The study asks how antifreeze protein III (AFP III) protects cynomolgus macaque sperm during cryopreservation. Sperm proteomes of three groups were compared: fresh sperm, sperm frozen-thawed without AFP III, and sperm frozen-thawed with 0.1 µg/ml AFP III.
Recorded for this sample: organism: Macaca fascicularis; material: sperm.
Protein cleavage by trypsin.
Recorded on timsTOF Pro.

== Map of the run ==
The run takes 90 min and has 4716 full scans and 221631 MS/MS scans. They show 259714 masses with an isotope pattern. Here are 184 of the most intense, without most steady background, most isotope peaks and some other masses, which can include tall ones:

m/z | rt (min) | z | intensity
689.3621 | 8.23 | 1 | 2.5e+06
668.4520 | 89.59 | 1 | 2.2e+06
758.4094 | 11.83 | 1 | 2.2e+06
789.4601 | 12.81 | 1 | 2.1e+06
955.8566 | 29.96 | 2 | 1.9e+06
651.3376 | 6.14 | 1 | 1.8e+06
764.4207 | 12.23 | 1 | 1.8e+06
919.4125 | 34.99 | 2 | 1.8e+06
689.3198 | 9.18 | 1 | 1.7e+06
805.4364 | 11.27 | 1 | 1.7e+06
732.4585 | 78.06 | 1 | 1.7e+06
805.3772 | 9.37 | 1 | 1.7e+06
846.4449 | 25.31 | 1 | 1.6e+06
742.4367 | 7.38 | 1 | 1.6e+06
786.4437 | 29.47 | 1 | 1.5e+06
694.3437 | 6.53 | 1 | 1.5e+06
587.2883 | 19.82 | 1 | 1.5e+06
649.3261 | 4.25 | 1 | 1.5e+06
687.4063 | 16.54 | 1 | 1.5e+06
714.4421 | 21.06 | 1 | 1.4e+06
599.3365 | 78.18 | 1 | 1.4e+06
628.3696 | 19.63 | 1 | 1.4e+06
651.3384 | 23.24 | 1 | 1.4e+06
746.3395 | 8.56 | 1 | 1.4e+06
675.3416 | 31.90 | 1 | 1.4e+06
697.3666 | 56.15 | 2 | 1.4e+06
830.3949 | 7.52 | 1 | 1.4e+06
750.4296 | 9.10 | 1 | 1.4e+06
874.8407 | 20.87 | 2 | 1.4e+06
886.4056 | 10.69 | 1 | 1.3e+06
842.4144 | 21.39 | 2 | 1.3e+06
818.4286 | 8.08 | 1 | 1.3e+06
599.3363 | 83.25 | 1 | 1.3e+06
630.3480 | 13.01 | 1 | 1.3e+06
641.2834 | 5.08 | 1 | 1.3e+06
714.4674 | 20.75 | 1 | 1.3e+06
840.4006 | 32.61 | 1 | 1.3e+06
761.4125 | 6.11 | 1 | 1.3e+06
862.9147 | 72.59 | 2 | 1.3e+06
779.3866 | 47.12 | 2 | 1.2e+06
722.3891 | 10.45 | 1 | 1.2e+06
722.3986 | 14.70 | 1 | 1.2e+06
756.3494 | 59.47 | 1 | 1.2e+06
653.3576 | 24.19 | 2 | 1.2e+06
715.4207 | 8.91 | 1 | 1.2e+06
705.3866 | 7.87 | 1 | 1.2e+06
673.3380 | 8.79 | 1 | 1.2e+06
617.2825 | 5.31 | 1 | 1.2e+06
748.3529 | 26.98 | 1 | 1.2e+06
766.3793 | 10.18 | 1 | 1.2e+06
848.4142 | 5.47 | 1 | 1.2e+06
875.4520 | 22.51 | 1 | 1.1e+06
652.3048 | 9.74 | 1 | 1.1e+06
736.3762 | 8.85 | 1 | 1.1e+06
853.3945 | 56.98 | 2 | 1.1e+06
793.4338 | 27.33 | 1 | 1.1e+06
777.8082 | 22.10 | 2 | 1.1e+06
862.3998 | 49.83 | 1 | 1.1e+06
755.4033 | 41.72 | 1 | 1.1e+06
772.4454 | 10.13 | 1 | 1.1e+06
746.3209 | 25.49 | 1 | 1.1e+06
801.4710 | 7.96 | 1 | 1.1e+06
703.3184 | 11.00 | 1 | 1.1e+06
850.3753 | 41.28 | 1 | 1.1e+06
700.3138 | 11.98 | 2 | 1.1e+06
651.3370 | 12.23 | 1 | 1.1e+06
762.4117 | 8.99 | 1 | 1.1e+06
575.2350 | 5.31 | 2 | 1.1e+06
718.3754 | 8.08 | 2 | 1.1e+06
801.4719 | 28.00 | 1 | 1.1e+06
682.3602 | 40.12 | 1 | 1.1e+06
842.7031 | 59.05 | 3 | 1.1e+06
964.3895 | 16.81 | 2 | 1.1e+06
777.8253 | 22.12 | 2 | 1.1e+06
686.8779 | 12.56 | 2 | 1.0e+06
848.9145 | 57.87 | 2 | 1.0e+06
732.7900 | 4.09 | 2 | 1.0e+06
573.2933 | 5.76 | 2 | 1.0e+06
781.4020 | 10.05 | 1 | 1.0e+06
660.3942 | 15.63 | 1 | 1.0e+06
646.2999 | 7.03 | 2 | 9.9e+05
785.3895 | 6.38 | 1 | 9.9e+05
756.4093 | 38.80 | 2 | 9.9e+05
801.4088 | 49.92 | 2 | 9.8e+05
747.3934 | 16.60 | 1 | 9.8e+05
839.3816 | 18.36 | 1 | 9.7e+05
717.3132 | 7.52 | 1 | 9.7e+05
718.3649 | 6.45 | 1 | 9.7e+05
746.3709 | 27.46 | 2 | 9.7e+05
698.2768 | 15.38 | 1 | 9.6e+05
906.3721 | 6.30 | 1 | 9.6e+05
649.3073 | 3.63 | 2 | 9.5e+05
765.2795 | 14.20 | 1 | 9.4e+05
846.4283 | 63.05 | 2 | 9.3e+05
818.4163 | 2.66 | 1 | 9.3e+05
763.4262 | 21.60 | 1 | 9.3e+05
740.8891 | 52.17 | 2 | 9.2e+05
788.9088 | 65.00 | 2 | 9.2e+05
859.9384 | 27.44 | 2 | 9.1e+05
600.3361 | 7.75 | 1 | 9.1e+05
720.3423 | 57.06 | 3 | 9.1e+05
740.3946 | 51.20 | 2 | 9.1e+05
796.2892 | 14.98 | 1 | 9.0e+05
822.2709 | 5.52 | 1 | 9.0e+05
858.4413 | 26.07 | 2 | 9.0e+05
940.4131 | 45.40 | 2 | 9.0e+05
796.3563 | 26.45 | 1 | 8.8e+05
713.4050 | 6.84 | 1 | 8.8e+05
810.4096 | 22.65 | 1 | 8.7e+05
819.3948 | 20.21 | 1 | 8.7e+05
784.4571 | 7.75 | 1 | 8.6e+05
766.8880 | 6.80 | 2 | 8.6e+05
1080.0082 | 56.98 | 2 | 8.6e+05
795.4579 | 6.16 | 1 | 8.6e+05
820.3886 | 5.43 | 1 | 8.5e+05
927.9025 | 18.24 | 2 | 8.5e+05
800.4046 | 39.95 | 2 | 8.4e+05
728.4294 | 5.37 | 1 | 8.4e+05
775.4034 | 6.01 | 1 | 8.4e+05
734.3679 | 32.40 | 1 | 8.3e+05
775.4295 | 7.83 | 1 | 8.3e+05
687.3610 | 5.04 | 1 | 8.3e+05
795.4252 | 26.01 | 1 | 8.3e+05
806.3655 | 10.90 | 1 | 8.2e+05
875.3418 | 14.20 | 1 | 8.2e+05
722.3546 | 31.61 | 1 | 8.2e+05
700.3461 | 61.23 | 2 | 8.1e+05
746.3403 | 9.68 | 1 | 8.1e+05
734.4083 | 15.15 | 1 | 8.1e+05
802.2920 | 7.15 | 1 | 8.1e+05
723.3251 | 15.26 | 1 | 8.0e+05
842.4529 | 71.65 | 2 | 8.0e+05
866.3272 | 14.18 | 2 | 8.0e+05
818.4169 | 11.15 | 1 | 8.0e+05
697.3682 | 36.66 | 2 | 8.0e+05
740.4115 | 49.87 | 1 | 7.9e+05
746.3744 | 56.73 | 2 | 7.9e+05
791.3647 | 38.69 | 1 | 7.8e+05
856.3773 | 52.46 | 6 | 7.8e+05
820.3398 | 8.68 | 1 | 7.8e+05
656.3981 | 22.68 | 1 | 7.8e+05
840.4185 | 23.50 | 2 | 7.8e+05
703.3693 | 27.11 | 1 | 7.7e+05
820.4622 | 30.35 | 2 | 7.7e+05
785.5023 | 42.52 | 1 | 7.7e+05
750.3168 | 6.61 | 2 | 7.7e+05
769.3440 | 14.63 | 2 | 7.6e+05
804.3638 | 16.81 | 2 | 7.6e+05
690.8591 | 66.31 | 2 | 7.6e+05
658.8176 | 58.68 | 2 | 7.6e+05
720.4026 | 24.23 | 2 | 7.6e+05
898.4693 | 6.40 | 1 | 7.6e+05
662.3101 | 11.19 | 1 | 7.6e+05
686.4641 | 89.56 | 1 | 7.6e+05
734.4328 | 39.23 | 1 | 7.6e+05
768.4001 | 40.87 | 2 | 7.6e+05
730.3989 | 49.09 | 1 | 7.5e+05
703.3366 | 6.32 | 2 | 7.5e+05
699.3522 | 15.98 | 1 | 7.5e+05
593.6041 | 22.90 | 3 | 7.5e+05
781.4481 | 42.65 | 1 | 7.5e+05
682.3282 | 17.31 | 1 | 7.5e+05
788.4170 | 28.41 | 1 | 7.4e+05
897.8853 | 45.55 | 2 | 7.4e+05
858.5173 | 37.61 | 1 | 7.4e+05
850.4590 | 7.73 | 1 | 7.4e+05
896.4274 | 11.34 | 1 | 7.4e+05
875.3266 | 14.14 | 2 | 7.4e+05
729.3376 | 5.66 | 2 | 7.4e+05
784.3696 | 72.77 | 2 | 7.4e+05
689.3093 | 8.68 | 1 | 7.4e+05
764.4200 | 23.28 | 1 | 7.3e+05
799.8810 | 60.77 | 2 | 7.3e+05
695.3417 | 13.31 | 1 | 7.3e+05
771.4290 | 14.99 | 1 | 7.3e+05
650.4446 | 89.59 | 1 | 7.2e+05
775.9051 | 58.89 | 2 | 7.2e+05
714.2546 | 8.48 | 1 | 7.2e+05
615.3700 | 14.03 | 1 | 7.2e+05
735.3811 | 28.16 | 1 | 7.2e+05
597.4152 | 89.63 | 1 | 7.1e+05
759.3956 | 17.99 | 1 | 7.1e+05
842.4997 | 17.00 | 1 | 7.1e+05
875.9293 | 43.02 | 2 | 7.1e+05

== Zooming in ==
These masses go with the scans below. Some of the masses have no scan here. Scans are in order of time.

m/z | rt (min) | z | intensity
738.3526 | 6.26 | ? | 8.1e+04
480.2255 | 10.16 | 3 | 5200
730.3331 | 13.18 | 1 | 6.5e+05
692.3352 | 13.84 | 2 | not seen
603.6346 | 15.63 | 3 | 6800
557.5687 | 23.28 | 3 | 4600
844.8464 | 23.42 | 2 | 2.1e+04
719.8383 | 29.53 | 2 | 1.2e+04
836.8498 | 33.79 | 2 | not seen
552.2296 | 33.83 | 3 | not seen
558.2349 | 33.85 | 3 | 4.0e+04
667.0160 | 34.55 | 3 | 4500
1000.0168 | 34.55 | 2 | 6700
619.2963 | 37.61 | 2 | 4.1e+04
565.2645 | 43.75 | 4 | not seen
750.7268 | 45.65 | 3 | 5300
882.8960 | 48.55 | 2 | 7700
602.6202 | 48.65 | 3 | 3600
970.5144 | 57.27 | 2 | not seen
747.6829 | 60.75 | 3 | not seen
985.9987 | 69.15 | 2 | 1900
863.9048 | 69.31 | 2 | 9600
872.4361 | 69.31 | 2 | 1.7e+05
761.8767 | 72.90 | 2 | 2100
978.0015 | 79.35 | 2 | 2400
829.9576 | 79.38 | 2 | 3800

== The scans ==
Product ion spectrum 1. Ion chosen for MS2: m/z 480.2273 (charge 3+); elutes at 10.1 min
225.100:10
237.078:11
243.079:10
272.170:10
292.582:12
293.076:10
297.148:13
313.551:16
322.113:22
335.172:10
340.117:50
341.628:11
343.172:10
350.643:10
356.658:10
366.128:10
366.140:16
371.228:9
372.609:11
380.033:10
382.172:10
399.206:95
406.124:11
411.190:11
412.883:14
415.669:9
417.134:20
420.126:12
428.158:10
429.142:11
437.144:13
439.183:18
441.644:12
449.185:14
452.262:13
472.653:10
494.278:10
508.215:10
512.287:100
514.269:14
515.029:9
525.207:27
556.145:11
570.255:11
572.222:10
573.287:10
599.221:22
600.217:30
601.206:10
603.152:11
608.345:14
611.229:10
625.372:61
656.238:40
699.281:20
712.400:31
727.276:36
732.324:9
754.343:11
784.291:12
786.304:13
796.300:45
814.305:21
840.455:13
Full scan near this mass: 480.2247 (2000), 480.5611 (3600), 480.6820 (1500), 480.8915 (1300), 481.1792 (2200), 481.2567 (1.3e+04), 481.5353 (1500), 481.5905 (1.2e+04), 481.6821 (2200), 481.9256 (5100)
Possible peptides:
#1 DSHVC[Carbamidomethyl]GASLLSHR (99%)
Annotation: y3 +SHR = 399.206; y4 +L = 512.287; y5 +L = 625.372; y6 +S = 712.400; y8 +GA = 840.455; b3 +DSH = 340.117; b4 +V = 439.183; b5 +C[Carbamidomethyl] = 599.221; b6 +G = 656.238; b7 +A = 727.276; b8 +S = 814.305; y4-H2O = 494.278; y5-NH3 = 608.345; b3-H2O = 322.113; b8-H2O = 796.300; a7 = 699.281

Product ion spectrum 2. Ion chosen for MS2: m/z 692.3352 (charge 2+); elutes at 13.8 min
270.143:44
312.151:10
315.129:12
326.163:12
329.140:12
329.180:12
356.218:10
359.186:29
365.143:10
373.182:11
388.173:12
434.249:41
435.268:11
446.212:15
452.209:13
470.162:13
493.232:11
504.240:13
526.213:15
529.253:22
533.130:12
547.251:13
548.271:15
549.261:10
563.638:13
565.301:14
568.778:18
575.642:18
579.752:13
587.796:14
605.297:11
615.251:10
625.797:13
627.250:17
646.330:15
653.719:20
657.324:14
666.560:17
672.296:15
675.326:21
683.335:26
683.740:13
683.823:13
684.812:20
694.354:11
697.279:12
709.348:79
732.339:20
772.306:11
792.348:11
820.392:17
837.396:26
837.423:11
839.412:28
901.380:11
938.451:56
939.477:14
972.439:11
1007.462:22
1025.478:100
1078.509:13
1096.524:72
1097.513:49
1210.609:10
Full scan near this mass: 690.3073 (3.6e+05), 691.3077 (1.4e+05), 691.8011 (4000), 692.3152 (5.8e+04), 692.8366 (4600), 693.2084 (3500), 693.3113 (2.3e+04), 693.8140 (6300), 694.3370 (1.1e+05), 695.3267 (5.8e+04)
Possible peptides:
#1 SSIASTQGSMSSIK (99%)
Annotation: y4 = 434.249; y5 +M = 565.301; y7 +GS = 709.348; y8 +Q = 837.423; y9 +T = 938.451; y10 +S = 1025.478; y11 +A = 1096.524; y12²⁺ +I = 605.297; b4 = 359.186; b5 +S = 446.212; b7 +TQ = 675.326; b8 +G = 732.339; y5-NH3 = 548.271; y8-NH3 = 820.392; y10-H2O = 1007.462; y10-H2O²⁺ = 504.240; y11-H2O = 1078.509; b3-H2O = 270.143; b6-H2O = 529.253; b7-H2O = 657.324; precursor-H2O²⁺ = 683.335; precursor-NH3²⁺ = 683.823

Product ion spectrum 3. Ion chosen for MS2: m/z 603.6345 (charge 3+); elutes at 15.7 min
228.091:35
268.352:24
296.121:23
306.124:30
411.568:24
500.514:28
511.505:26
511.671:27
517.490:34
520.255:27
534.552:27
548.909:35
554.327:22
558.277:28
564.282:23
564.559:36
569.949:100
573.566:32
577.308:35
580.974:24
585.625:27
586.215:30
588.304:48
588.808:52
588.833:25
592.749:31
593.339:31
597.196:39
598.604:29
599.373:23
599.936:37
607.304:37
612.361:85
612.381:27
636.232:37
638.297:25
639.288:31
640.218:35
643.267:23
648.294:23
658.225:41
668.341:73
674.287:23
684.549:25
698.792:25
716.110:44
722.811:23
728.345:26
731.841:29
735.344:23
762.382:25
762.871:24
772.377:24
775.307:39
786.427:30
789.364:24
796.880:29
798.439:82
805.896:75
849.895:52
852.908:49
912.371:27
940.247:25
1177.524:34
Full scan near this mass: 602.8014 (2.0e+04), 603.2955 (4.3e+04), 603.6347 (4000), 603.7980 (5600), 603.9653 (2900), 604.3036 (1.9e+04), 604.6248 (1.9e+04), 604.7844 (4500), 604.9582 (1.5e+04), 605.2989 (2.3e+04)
Possible peptides:
#1 TPSTSPSLHDSSPPALSK (90%)
Annotation: y6 = 612.361; y8 +SS = 786.427; y13²⁺ = 668.341; y15²⁺ +TS = 762.382; y16²⁺ +S = 805.896; y17³⁺ +P = 569.949; b15²⁺ = 731.841

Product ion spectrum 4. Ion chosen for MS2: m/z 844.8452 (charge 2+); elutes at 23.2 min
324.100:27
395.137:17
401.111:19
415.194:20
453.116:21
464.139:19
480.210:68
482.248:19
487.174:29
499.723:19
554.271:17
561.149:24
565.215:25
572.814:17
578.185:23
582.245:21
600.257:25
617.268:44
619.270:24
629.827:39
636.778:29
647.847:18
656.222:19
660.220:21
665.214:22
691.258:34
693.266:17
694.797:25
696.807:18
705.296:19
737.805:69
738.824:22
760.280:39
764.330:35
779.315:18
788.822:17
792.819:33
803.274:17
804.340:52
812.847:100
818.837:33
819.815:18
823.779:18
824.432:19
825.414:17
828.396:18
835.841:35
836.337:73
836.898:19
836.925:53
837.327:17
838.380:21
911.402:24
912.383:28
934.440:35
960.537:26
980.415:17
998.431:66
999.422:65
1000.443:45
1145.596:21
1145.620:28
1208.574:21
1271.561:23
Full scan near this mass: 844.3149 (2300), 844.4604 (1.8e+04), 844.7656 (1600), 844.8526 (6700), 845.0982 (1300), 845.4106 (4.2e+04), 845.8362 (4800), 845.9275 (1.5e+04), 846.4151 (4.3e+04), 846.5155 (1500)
Possible peptides:
#1 NTSDC[Carbamidomethyl]ISFFHGM[Oxidation]EK (99%)
Annotation: y4 = 480.210; y5 +H = 617.268; y6 +F = 764.330; y7 +F = 911.402; y8 +S = 998.431; y8²⁺ = 499.723; y10 +C[Carbamidomethyl]I = 1271.561; b5 = 578.185; b6 +I = 691.258; y8-CH4SO = 934.440; y8-H2O = 980.415; y13-NH3²⁺ = 779.315; b5-NH3 = 561.149; b7-H2O = 760.280; precursor-CH4SO²⁺ = 812.847; precursor-H2O²⁺ = 835.841; precursor-NH3²⁺ = 836.337; int. TSDC[Carbamidomethyl] = 464.139

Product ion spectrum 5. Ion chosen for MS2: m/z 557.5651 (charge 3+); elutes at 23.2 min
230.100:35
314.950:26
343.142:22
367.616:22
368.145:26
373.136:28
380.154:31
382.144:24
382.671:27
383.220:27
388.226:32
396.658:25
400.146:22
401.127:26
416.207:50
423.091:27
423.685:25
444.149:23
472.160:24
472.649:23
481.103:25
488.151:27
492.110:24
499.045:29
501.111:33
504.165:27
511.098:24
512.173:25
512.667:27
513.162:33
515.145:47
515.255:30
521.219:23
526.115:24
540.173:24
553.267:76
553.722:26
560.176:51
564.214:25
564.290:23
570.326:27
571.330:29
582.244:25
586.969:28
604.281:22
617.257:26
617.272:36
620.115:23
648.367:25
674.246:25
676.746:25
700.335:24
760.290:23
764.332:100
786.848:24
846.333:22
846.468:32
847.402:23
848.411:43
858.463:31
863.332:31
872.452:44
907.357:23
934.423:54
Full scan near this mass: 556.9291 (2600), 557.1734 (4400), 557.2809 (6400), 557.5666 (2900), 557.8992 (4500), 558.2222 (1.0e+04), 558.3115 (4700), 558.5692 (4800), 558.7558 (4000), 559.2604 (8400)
Possible peptides: no peptide assigned

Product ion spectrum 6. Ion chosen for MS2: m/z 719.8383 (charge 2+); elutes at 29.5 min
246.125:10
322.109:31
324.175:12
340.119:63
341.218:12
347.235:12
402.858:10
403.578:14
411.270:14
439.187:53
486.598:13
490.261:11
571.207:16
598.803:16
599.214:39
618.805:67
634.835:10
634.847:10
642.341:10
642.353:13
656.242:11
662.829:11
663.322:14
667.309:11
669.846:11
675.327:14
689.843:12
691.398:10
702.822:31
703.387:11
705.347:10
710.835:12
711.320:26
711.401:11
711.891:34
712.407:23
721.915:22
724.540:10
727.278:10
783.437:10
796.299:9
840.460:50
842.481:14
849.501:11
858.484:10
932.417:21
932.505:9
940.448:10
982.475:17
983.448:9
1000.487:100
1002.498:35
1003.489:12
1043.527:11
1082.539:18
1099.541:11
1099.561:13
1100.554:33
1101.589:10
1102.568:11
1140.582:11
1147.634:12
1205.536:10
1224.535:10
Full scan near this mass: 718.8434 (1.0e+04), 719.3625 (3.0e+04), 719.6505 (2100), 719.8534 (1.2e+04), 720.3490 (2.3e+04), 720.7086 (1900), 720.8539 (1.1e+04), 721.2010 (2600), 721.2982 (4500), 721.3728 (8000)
Same neutral mass as scan 1, at another charge, but 19 min later. Shared peaks include scan 1's b3, b4, b5, b6, b7, y6 and y8.
Possible peptides:
#1 DSHVC[Carbamidomethyl]GASLLSHR (99%)
Annotation: y6 = 712.407; y7 +A = 783.437; y8 +G = 840.460; y9 +C[Carbamidomethyl] = 1000.487; y10 +V = 1099.561; y11²⁺ +H = 618.805; b3 +DSH = 340.119; b4 +V = 439.187; b5 +C[Carbamidomethyl] = 599.214; b6 +G = 656.242; b7 +A = 727.278; y9-H2O = 982.475; y9-NH3 = 983.448; y10-NH3 = 1082.539; b3-H2O = 322.109; b8-H2O = 796.299; precursor-H2O²⁺ = 710.835; precursor-NH3²⁺ = 711.320

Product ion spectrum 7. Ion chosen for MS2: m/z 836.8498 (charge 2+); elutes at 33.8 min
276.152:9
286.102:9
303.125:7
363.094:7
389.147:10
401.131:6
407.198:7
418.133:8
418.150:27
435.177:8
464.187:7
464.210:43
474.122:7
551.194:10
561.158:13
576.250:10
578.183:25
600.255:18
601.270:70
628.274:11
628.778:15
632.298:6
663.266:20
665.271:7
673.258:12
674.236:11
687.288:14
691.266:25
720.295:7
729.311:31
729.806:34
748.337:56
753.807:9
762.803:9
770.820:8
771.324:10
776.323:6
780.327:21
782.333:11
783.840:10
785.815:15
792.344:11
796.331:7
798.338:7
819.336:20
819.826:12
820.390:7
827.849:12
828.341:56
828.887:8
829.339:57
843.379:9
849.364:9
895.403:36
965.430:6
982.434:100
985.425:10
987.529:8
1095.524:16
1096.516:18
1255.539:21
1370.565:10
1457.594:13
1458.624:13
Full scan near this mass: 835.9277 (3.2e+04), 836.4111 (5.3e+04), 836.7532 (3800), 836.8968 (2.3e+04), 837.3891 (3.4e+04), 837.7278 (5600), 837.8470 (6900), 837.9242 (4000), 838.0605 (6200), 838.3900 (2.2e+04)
Compared with scan 4, this peptide measures about 15.99 Da lighter. The peaks in common include scan 4's b5 and b6. Moved by the same mass: scan 4's y4 to 464.210, y5 to 601.270, y6 to 748.337, y7 to 895.403, y8 to 982.434.
Possible peptides:
#1 NTSDC[Carbamidomethyl]ISFFHGMEK (99%)
Annotation: y2 +EK = 276.152; y3 +M = 407.198; y4 +G = 464.210; y5 +H = 601.270; y6 +F = 748.337; y7 +F = 895.403; y8 +S = 982.434; y9 +I = 1095.524; y10 +C[Carbamidomethyl] = 1255.539; y10²⁺ = 628.274; y11 +D = 1370.565; y12 +S = 1457.594; y12²⁺ = 729.311; b3 +NTS = 303.125; b4 +D = 418.150; b5 +C[Carbamidomethyl] = 578.183; b6 +I = 691.266; y8-NH3 = 965.430; y12-H2O²⁺ = 720.295; y13-H2O²⁺ = 770.820; y13-NH3²⁺ = 771.324; b3-NH3 = 286.102; b4-NH3 = 401.131; b5-NH3 = 561.158; b6-H2O = 673.258; b6-NH3 = 674.236; a6 = 663.266; precursor-H2O²⁺ = 827.849; precursor-NH3²⁺ = 828.341; int. SDC[Carbamidomethyl] = 363.094; int. DC[Carbamidomethyl]I = 389.147; y10²⁺ isotope = 628.778; y12²⁺ isotope = 729.806

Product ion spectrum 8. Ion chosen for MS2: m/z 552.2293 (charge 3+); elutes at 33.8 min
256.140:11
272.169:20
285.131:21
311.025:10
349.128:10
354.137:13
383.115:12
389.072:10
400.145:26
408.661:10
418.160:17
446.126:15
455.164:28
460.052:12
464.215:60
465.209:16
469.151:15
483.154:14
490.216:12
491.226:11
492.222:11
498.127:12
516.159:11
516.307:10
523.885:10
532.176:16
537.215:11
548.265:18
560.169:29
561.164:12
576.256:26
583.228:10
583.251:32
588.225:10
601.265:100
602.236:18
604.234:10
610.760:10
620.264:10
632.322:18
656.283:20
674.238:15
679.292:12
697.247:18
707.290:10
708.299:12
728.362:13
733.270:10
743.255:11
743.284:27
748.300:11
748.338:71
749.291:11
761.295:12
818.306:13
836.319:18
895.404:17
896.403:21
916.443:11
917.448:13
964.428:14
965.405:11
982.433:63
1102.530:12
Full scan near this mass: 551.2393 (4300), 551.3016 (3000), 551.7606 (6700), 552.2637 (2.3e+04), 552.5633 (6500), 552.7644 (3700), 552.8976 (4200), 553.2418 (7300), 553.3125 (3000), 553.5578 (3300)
Possible peptides:
#1 NT[Dehydrated]SDC[Carbamidomethyl]ISFFHGMEK (35%)
#2 NTS[Dehydrated]DC[Carbamidomethyl]ISFFHGMEK (25%)
#3 NTSD[Dehydrated]C[Carbamidomethyl]ISFFHGMEK (25%)
Annotation for the first candidate: y4 = 464.215; y5 +H = 601.265; y6 +F = 748.338; y7 +F = 895.404; y8 +S = 982.433; y9²⁺ +I = 548.265; b4 = 400.145; b5 +C[Carbamidomethyl] = 560.169; y5-H2O = 583.251; y8-H2O = 964.428; y8-NH3 = 965.405; b4-NH3 = 383.115; b7-NH3 = 743.255; a5 = 532.176; int. HGME = 455.164

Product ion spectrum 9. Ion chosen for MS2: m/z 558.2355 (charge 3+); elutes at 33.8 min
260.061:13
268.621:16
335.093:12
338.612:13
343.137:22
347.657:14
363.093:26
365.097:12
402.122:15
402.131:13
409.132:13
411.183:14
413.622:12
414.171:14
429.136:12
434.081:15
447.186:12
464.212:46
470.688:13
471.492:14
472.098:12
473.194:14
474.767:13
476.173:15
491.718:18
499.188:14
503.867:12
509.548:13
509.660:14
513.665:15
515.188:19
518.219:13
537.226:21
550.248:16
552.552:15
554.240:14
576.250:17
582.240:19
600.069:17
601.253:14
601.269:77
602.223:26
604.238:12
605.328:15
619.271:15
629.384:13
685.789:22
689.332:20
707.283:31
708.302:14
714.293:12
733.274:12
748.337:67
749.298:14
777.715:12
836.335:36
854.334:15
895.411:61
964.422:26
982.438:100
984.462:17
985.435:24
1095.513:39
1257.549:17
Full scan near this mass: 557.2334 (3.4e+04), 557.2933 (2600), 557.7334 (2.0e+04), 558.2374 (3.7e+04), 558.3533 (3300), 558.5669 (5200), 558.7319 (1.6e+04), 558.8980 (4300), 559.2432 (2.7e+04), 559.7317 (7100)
Same neutral mass as scan 7, at another charge and at about the same time. Recurring here: scan 7's y4, y5, y6, y7, y8 and y9.
Possible peptides:
#1 NTSDC[Carbamidomethyl]ISFFHGMEK (99%)
Annotation: y4 = 464.212; y5 +H = 601.269; y6 +F = 748.337; y7 +F = 895.411; y8 +S = 982.438; y8²⁺ = 491.718; y9 +I = 1095.513; y11²⁺ +DC[Carbamidomethyl] = 685.789; y4-NH3 = 447.186; y8-H2O = 964.422; y10-H2O²⁺ = 619.271; precursor-NH3³⁺ = 552.552; int. SDC[Carbamidomethyl] = 363.093; int. FHGM = 473.194; int. SDC[Carbamidomethyl]I = 476.173

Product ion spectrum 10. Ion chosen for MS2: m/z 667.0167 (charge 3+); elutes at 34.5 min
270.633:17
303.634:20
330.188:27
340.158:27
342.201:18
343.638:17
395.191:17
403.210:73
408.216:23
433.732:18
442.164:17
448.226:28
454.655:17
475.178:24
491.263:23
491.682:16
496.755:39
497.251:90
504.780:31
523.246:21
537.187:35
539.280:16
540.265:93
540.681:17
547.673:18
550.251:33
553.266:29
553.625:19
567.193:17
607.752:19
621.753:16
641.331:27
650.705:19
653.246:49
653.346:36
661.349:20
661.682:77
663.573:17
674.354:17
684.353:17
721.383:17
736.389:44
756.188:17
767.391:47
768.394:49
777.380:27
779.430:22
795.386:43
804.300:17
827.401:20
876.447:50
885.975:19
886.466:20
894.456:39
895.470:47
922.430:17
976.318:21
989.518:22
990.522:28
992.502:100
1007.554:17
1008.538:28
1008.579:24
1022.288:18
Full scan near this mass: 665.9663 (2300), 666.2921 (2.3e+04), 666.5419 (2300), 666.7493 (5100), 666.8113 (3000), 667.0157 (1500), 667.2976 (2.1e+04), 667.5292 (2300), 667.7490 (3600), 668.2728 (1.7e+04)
Possible peptides:
#1 EVLSTHQVLPQNIHPMR (99%)
Annotation: y3 +PMR = 403.210; y4 +H = 540.265; y4²⁺ = 270.633; y5 +I = 653.346; y6 +N = 767.391; y7 +Q = 895.470; y7²⁺ = 448.226; y8 +P = 992.502; y8²⁺ = 496.755; y15²⁺ = 885.975; b3 +EVL = 342.201; b7 = 795.386; b8 +V = 894.456; b9 +L = 1007.554; y4-NH3 = 523.246; b7-H2O = 777.380; b8-H2O = 876.447; b9-H2O = 989.518; b9-NH3 = 990.522; b13-H2O²⁺ = 721.383; precursor-NH3³⁺ = 661.349; int. PQN = 340.158

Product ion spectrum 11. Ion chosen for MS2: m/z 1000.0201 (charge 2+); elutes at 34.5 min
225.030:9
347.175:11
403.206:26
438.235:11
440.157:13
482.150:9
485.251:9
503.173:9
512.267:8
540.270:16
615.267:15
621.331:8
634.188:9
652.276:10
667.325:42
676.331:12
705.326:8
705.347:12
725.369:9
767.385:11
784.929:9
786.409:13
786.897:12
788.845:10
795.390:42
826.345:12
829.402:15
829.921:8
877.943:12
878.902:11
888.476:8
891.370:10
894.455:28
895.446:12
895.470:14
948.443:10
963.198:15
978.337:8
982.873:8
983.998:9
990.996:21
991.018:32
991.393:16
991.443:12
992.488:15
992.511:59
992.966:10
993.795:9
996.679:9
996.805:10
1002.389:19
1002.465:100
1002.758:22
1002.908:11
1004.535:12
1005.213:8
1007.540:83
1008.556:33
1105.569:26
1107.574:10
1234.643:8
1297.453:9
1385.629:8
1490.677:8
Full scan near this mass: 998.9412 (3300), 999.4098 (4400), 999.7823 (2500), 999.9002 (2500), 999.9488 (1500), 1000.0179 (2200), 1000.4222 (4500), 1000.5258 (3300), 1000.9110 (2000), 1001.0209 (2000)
Same neutral mass as scan 10, in a different charge state and at about the same time. Shared peaks include that scan's b7, b8, b9, y3, y4, y6 and y8.
Possible peptides:
#1 EVLSTHQVLPQNIHPMR (90%)
Annotation: y3 +PMR = 403.206; y4 +H = 540.270; y6 +NI = 767.385; y7 +Q = 895.446; y8 +P = 992.511; y9 +L = 1105.569; b6 = 667.325; b7 +Q = 795.390; b8 +V = 894.455; b9 +L = 1007.540; b5-H2O = 512.267; precursor-H2O²⁺ = 991.018

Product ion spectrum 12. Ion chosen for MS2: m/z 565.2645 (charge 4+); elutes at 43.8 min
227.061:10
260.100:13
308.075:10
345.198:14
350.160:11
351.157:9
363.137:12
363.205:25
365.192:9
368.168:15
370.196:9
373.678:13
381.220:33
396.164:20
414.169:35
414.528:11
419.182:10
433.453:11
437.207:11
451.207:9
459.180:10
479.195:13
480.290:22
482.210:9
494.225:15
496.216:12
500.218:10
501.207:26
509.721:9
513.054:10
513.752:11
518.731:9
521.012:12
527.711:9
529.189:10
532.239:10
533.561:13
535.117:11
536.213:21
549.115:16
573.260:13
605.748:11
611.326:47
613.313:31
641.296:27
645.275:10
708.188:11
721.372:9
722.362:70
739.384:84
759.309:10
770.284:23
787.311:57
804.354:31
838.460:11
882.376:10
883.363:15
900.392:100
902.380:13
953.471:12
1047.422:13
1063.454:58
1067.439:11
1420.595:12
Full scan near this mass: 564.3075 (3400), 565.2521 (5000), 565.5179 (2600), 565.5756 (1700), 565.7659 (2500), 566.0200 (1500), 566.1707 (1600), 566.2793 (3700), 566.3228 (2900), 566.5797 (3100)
Possible peptides:
#1 C[Carbamidomethyl]VFEHNIYLEDVQMVHPK (99%)
Annotation: y3 +HPK = 381.220; y4 +V = 480.290; y5 +M = 611.326; y6 +Q = 739.384; y6²⁺ = 370.196; y7 +V = 838.460; y8 +D = 953.471; b2 +C[Carbamidomethyl]V = 260.100; b4 +FE = 536.213; b6 +HN = 787.311; b7 +I = 900.392; b8 +Y = 1063.454; b8²⁺ = 532.239; b11 +LED = 1420.595; y6-NH3 = 722.362; b6-NH3 = 770.284; b7-H2O = 882.376; b7-NH3 = 883.363; int. HNI = 365.192; int. MVH = 368.168; int. FEH-H2O = 396.164; int. FEH = 414.169

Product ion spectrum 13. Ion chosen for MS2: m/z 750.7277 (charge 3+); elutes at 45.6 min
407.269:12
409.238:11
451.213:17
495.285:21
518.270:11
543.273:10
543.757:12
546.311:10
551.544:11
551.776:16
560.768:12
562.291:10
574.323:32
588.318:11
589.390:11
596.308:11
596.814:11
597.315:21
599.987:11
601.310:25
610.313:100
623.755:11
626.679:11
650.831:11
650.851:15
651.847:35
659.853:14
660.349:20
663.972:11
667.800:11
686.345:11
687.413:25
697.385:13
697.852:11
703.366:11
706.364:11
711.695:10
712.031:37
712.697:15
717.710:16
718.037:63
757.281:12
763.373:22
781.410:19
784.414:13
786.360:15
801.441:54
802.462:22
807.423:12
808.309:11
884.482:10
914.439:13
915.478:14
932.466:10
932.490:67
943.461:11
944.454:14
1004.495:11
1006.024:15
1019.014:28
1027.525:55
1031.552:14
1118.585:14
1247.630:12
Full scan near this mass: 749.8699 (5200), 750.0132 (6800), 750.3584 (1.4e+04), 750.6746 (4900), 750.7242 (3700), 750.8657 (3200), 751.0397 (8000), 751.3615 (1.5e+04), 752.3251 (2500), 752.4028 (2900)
Possible peptides:
#1 VPPIKPNAGEESVMNLDK[Carbamyl]LR (40%)
#2 something else (60%)
Annotation: y4 = 574.323; y5 +L = 687.413; y6 +N = 801.441; y7 +M = 932.490; y8 +V = 1031.552; y9 +S = 1118.585; y10 +E = 1247.630; y18²⁺ = 1027.525; y19³⁺ +P = 717.710; b4 = 407.269; b12²⁺ = 610.313; b13²⁺ +V = 659.853; y6-NH3 = 784.414; y7-NH3 = 915.478; y18-NH3²⁺ = 1019.014; b12-H2O²⁺ = 601.310; b13-H2O²⁺ = 650.851; b13²⁺ isotope = 660.349

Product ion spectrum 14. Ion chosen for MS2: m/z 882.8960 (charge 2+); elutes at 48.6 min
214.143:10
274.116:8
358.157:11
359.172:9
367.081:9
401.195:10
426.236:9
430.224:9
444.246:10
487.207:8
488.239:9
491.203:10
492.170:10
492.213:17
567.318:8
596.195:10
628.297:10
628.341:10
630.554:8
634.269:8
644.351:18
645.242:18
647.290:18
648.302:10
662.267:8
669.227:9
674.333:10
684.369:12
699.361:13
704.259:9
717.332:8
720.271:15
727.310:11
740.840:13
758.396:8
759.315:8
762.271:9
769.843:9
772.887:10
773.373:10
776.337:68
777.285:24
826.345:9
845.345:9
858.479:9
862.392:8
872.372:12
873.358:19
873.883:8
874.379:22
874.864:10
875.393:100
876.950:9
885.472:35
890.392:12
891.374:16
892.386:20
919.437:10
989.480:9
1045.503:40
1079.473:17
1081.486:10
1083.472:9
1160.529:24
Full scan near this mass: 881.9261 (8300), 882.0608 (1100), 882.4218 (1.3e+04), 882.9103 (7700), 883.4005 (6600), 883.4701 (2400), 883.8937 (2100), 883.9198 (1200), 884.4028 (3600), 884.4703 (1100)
Possible peptides:
#1 LDFDNDGIVEEDDLR (90%)
Annotation: y5 = 647.290; y6 +E = 776.337; y7 +V = 875.393; y9 +GI = 1045.503; y10 +D = 1160.529; y14²⁺ = 826.345; b4 = 491.203; b6 +ND = 720.271; b7 +G = 777.285; b8 +I = 890.392; y6-NH3 = 759.315; b8-H2O = 872.372; b8-NH3 = 873.358; precursor-H2O²⁺ = 873.883; precursor-NH3²⁺ = 874.379; int. VEE = 358.157; int. DFDN = 492.170

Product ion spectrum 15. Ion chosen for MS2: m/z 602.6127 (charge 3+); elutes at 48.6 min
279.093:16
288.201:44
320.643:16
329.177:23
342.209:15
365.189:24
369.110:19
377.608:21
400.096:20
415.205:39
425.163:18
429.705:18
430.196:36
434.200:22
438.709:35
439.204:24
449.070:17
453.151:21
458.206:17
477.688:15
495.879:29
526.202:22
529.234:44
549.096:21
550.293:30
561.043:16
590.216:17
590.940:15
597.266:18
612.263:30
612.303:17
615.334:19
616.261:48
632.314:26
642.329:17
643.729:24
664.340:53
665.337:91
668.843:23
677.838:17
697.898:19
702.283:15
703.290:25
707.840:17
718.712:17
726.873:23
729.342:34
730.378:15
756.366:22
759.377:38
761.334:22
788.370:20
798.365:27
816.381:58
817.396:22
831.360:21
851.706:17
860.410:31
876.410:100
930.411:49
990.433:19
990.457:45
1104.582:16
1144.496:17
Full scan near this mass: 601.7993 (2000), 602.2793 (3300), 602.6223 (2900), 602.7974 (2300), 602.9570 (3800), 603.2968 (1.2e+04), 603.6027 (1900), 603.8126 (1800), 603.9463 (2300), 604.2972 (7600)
Possible peptides:
#1 SSDYLHLNPDNFDIR (90%)
Annotation: y2 +IR = 288.201; y4 +FD = 550.293; y5 +N = 664.340; y7 +PD = 876.410; y7²⁺ = 438.709; y8 +N = 990.457; b4 = 453.151; b6 +LH = 703.290; b7 +L = 816.381; b8 +N = 930.411; y7-H2O²⁺ = 429.705; y7-NH3²⁺ = 430.196; b7-H2O = 798.365; a4 = 425.163; int. HLN = 365.189; int. DYLH = 529.234

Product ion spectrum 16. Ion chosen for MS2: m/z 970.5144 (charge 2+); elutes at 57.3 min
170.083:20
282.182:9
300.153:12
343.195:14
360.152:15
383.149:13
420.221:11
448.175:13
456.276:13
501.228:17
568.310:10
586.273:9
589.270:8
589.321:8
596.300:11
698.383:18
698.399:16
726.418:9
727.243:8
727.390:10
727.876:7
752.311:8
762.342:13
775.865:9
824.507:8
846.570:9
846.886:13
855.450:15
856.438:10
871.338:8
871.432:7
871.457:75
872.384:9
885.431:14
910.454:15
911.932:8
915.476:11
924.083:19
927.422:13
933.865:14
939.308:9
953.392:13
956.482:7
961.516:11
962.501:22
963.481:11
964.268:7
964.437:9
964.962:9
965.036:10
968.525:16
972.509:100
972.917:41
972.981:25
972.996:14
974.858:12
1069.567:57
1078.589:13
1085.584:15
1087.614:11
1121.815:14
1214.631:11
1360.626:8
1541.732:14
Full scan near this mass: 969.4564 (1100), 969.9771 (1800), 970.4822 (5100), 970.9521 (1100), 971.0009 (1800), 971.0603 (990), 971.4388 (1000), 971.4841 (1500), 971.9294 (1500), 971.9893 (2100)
Possible peptides:
#1 LAGELELELTPQGTLAER (60%)
#2 something else (40%)
Annotation: y5 = 589.321; y8 +PQG = 871.457; y9 +T = 972.509; y10 +L = 1085.584; y11 +E = 1214.631; b8 = 855.450; b9 +L = 968.525; b10 +T = 1069.567; precursor-H2O²⁺ = 961.516; int. GEL = 300.153; int. GTLA = 343.195; int. PQGTLA = 568.310

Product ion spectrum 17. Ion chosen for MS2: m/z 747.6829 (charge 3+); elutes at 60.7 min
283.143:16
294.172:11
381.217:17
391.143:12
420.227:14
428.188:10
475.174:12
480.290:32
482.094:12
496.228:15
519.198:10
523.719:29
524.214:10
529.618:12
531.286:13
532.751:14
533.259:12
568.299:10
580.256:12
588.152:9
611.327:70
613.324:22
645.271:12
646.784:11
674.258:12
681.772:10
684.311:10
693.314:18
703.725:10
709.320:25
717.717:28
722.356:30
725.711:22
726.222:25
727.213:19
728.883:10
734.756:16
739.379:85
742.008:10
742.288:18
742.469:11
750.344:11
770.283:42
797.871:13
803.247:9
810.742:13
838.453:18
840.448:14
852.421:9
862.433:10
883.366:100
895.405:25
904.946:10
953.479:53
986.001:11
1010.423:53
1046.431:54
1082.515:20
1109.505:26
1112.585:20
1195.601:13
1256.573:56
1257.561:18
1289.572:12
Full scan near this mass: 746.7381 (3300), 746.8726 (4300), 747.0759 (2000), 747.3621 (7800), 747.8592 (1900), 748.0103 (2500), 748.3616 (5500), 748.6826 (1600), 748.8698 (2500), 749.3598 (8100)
Relative to scan 12, the neutral mass is about 17.00 Da lighter. Shared peaks include that scan's y3, y4, y5, y6, y7 and y8. Moved by the same mass: scan 12's b8 to 1046.431.
Possible peptides:
#1 C[Pyro-carbamidomethyl]VFEHNIYLEDVQMVHPK (70%)
#2 something else (30%)
Annotation: y3 +HPK = 381.217; y4 +V = 480.290; y5 +M = 611.327; y6 +Q = 739.379; y7 +V = 838.453; y8 +D = 953.479; y9 +E = 1082.515; y10 +L = 1195.601; b6 = 770.283; b7 +I = 883.366; b8 +Y = 1046.431; b8²⁺ = 523.719; b9²⁺ +L = 580.256; y6-NH3 = 722.356; y9-H2O²⁺ = 532.751; a6 = 742.288; precursor-NH3³⁺ = 742.008; int. QMVH = 496.228

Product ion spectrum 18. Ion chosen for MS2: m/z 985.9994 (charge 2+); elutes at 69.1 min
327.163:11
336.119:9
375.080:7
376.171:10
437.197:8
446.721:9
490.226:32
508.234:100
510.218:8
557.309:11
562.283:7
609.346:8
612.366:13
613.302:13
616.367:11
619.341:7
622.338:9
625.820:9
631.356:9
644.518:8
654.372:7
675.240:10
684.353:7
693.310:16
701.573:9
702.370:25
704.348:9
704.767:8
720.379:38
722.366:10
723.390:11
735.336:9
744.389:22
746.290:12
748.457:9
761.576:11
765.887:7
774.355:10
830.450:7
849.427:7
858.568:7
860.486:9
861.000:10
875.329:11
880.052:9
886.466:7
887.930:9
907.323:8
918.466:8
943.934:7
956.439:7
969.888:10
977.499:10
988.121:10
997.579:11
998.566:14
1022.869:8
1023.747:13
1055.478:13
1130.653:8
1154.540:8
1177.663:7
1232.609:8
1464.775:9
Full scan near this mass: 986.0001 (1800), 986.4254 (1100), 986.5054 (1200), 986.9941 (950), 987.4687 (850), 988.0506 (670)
Possible peptides:
#1 TLLQTYPVVSM[Oxidation]TLPQTY (55%)
#2 something else (45%)
Annotation: y4 = 508.234; y6 +TL = 722.366; y8 +SM[Oxidation] = 956.439; b6 = 720.379; y4-H2O = 490.226; y6-H2O = 704.348; b6-H2O = 702.370; b9-H2O = 997.579; b9-NH3 = 998.566; b11-NH3 = 1232.609; precursor-NH3²⁺ = 977.499

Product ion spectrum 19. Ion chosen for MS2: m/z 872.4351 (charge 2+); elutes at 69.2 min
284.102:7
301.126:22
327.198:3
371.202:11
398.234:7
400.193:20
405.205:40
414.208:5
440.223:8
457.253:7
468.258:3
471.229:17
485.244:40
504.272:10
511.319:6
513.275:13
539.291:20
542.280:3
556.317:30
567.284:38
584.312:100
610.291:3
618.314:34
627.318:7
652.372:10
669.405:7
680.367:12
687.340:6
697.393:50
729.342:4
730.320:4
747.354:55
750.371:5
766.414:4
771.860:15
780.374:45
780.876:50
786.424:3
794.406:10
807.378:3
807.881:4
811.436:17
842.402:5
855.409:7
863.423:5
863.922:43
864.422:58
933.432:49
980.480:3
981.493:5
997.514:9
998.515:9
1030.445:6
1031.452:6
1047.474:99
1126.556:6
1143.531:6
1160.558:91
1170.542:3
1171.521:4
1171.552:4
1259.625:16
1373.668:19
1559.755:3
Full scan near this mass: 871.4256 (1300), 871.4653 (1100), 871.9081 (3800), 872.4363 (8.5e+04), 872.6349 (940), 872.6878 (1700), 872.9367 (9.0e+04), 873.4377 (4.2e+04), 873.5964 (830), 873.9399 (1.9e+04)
Possible peptides:
#1 AIWNVINWENVTER (99%)
Annotation: y3 +TER = 405.205; y4 +V = 504.272; y5 +N = 618.314; y6 +E = 747.354; y7 +W = 933.432; y8 +N = 1047.474; y9 +I = 1160.558; y10 +V = 1259.625; y11 +N = 1373.668; y11²⁺ = 687.340; y12 +W = 1559.755; y12²⁺ = 780.374; b3 +AIW = 371.202; b4 +N = 485.244; b5 +V = 584.312; b6 +I = 697.393; b7 +N = 811.436; b8 +W = 997.514; b9 +E = 1126.556; y6-H2O = 729.342; y8-NH3 = 1030.445; y9-NH3 = 1143.531; y12-NH3²⁺ = 771.860; b5-NH3 = 567.284; b6-NH3 = 680.367; b7-NH3 = 794.406; b8-NH3 = 980.480; a4 = 457.253; a5 = 556.317; a6 = 669.405; precursor-H2O²⁺ = 863.423; precursor-NH3²⁺ = 863.922; int. WN = 301.126; int. NVI = 327.198; int. WNV = 400.193; int. IWN = 414.208; int. IWNV = 513.275; y12²⁺ isotope = 780.876; precursor-NH3²⁺ isotope = 864.422; b8 isotope = 998.515; y8-NH3 isotope = 1031.452

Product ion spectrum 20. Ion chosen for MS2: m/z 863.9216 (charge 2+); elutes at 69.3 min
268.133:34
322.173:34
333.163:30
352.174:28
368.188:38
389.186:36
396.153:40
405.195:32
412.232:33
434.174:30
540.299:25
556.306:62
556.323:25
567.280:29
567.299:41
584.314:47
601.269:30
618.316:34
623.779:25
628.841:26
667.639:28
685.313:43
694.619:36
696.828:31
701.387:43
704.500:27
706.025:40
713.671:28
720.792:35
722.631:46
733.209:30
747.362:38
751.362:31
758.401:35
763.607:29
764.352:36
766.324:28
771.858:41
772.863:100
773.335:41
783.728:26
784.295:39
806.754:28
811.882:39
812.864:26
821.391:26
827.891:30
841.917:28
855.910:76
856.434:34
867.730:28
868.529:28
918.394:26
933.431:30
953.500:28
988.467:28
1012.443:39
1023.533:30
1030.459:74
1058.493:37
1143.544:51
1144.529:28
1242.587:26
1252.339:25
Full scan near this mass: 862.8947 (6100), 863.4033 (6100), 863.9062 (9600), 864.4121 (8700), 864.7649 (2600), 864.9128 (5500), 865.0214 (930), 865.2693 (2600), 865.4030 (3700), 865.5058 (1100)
Against scan 19, this peptide measures about 17.03 Da lighter. Shared peaks include scan 19's b5, y5, y6 and y7. Moved by the same mass, divided by the ion's charge: scan 19's y8 to 1030.459, y9 to 1143.544, y10 to 1242.587, y12²⁺ to 771.858.
Possible peptides:
#1 AIWNVIN[Ammonia-loss]WENVTER (75%)
#2 something else (25%)
Annotation: y5 = 618.316; y6 +E = 747.362; y7 +W = 933.431; y8 +N[Ammonia-loss] = 1030.459; y9 +I = 1143.544; y10 +V = 1242.587; y12²⁺ +WN = 771.858; b5 = 584.314; y8-H2O = 1012.443; b5-NH3 = 567.299; a5 = 556.323

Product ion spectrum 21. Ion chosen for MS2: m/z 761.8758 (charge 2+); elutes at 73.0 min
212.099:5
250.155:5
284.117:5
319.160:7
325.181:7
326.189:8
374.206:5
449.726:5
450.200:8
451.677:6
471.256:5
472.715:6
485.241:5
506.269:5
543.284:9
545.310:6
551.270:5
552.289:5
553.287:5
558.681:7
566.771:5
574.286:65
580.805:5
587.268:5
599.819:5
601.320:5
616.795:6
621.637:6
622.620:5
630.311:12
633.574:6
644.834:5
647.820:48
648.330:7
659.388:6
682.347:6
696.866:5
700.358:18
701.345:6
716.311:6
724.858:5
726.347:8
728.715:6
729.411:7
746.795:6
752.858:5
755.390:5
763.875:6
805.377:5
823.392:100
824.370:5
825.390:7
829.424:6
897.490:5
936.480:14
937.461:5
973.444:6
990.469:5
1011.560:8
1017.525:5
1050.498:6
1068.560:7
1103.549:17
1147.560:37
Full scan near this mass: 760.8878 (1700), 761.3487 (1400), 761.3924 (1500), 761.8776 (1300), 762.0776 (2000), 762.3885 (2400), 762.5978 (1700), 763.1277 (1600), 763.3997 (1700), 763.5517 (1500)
Possible peptides:
#1 LDFPNLPYLMDGK (99%)
Annotation: y3 +DGK = 319.160; y4 +M = 450.200; y6 +YL = 726.347; y7 +P = 823.392; y8 +L = 936.480; y9 +N = 1050.498; y10 +P = 1147.560; y10²⁺ = 574.286; y11²⁺ +F = 647.820; b5 = 587.268; b6 +L = 700.358; y7-H2O = 805.377; b6-H2O = 682.347; precursor-H2O²⁺ = 752.858; int. PN = 212.099; int. PNL = 325.181; int. LPY = 374.206

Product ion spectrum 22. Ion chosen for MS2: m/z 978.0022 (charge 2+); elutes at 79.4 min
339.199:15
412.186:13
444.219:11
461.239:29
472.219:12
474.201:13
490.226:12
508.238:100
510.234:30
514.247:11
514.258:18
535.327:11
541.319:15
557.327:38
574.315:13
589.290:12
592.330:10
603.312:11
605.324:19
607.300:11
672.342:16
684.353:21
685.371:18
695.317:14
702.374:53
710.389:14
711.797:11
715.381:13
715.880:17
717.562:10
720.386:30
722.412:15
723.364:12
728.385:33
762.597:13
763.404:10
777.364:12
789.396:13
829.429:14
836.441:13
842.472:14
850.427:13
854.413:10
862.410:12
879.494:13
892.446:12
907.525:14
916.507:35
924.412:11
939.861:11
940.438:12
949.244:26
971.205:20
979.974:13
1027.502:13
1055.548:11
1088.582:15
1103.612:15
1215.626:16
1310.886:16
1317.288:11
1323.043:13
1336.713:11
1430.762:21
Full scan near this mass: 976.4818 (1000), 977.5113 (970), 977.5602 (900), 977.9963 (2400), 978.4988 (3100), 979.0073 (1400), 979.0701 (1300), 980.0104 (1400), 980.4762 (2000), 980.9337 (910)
Possible peptides:
#1 TLLQTYPVVSMTLPQTY (90%)
Annotation: y4 = 508.238; y8 = 940.438; b5 = 557.327; b6 +Y = 720.386; b8 +PV = 916.507; y4-H2O = 490.226; y5-H2O = 603.312; b6-H2O = 702.374; b11-H2O = 1215.626; b13-NH3 = 1430.762; int. LPQ = 339.199; int. TYPV = 461.239

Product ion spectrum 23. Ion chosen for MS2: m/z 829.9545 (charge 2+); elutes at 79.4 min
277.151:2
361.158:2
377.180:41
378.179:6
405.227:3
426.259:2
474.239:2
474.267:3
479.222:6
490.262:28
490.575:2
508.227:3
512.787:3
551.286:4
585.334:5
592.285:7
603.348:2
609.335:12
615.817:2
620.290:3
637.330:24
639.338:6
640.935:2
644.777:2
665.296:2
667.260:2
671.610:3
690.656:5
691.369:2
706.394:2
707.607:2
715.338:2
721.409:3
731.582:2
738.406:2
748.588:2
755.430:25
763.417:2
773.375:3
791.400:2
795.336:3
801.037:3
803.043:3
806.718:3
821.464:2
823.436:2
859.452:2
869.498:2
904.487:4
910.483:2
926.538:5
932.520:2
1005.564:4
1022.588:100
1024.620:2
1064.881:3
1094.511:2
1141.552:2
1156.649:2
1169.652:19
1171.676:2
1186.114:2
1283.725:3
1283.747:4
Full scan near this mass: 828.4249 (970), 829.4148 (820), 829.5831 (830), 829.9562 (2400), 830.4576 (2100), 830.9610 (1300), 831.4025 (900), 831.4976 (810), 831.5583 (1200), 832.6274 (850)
Possible peptides:
#1 NVYLFPGIPELLQR (90%)
Annotation: y6 = 755.430; y9 +PGI = 1022.588; y10 +F = 1169.652; y10²⁺ = 585.334; b3 +NVY = 377.180; b4 +L = 490.262; b5 +F = 637.330; b7 +PG = 791.400; b8 +I = 904.487; y6-NH3 = 738.406; y9-NH3 = 1005.564; a5 = 609.335; int. YL = 277.151

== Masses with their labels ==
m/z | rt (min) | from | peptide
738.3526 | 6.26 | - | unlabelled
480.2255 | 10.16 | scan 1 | DSHVC[Carbamidomethyl]GASLLSHR
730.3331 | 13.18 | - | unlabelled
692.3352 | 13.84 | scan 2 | SSIASTQGSMSSIK
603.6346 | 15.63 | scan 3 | TPSTSPSLHDSSPPALSK
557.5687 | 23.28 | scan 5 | unlabelled
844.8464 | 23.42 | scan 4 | NTSDC[Carbamidomethyl]ISFFHGM[Oxidation]EK
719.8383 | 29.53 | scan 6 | DSHVC[Carbamidomethyl]GASLLSHR
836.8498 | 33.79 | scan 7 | NTSDC[Carbamidomethyl]ISFFHGMEK
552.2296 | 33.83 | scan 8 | NT[Dehydrated]SDC[Carbamidomethyl]ISFFHGMEK (site uncertain)
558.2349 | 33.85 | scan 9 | NTSDC[Carbamidomethyl]ISFFHGMEK
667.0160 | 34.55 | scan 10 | EVLSTHQVLPQNIHPMR
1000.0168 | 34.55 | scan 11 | EVLSTHQVLPQNIHPMR
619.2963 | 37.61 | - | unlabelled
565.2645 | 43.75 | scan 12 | C[Carbamidomethyl]VFEHNIYLEDVQMVHPK
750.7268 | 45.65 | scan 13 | VPPIKPNAGEESVMNLDK[Carbamyl]LR (only a guess)
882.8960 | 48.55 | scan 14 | LDFDNDGIVEEDDLR
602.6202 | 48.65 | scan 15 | SSDYLHLNPDNFDIR
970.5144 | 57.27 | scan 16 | LAGELELELTPQGTLAER (uncertain)
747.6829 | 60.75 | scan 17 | C[Pyro-carbamidomethyl]VFEHNIYLEDVQMVHPK (uncertain)
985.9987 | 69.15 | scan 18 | TLLQTYPVVSM[Oxidation]TLPQTY (uncertain)
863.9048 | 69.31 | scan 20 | AIWNVIN[Ammonia-loss]WENVTER (uncertain)
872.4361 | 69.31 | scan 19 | AIWNVINWENVTER
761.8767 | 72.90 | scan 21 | LDFPNLPYLMDGK
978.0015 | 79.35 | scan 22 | TLLQTYPVVSMTLPQTY
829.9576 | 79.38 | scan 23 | NVYLFPGIPELLQR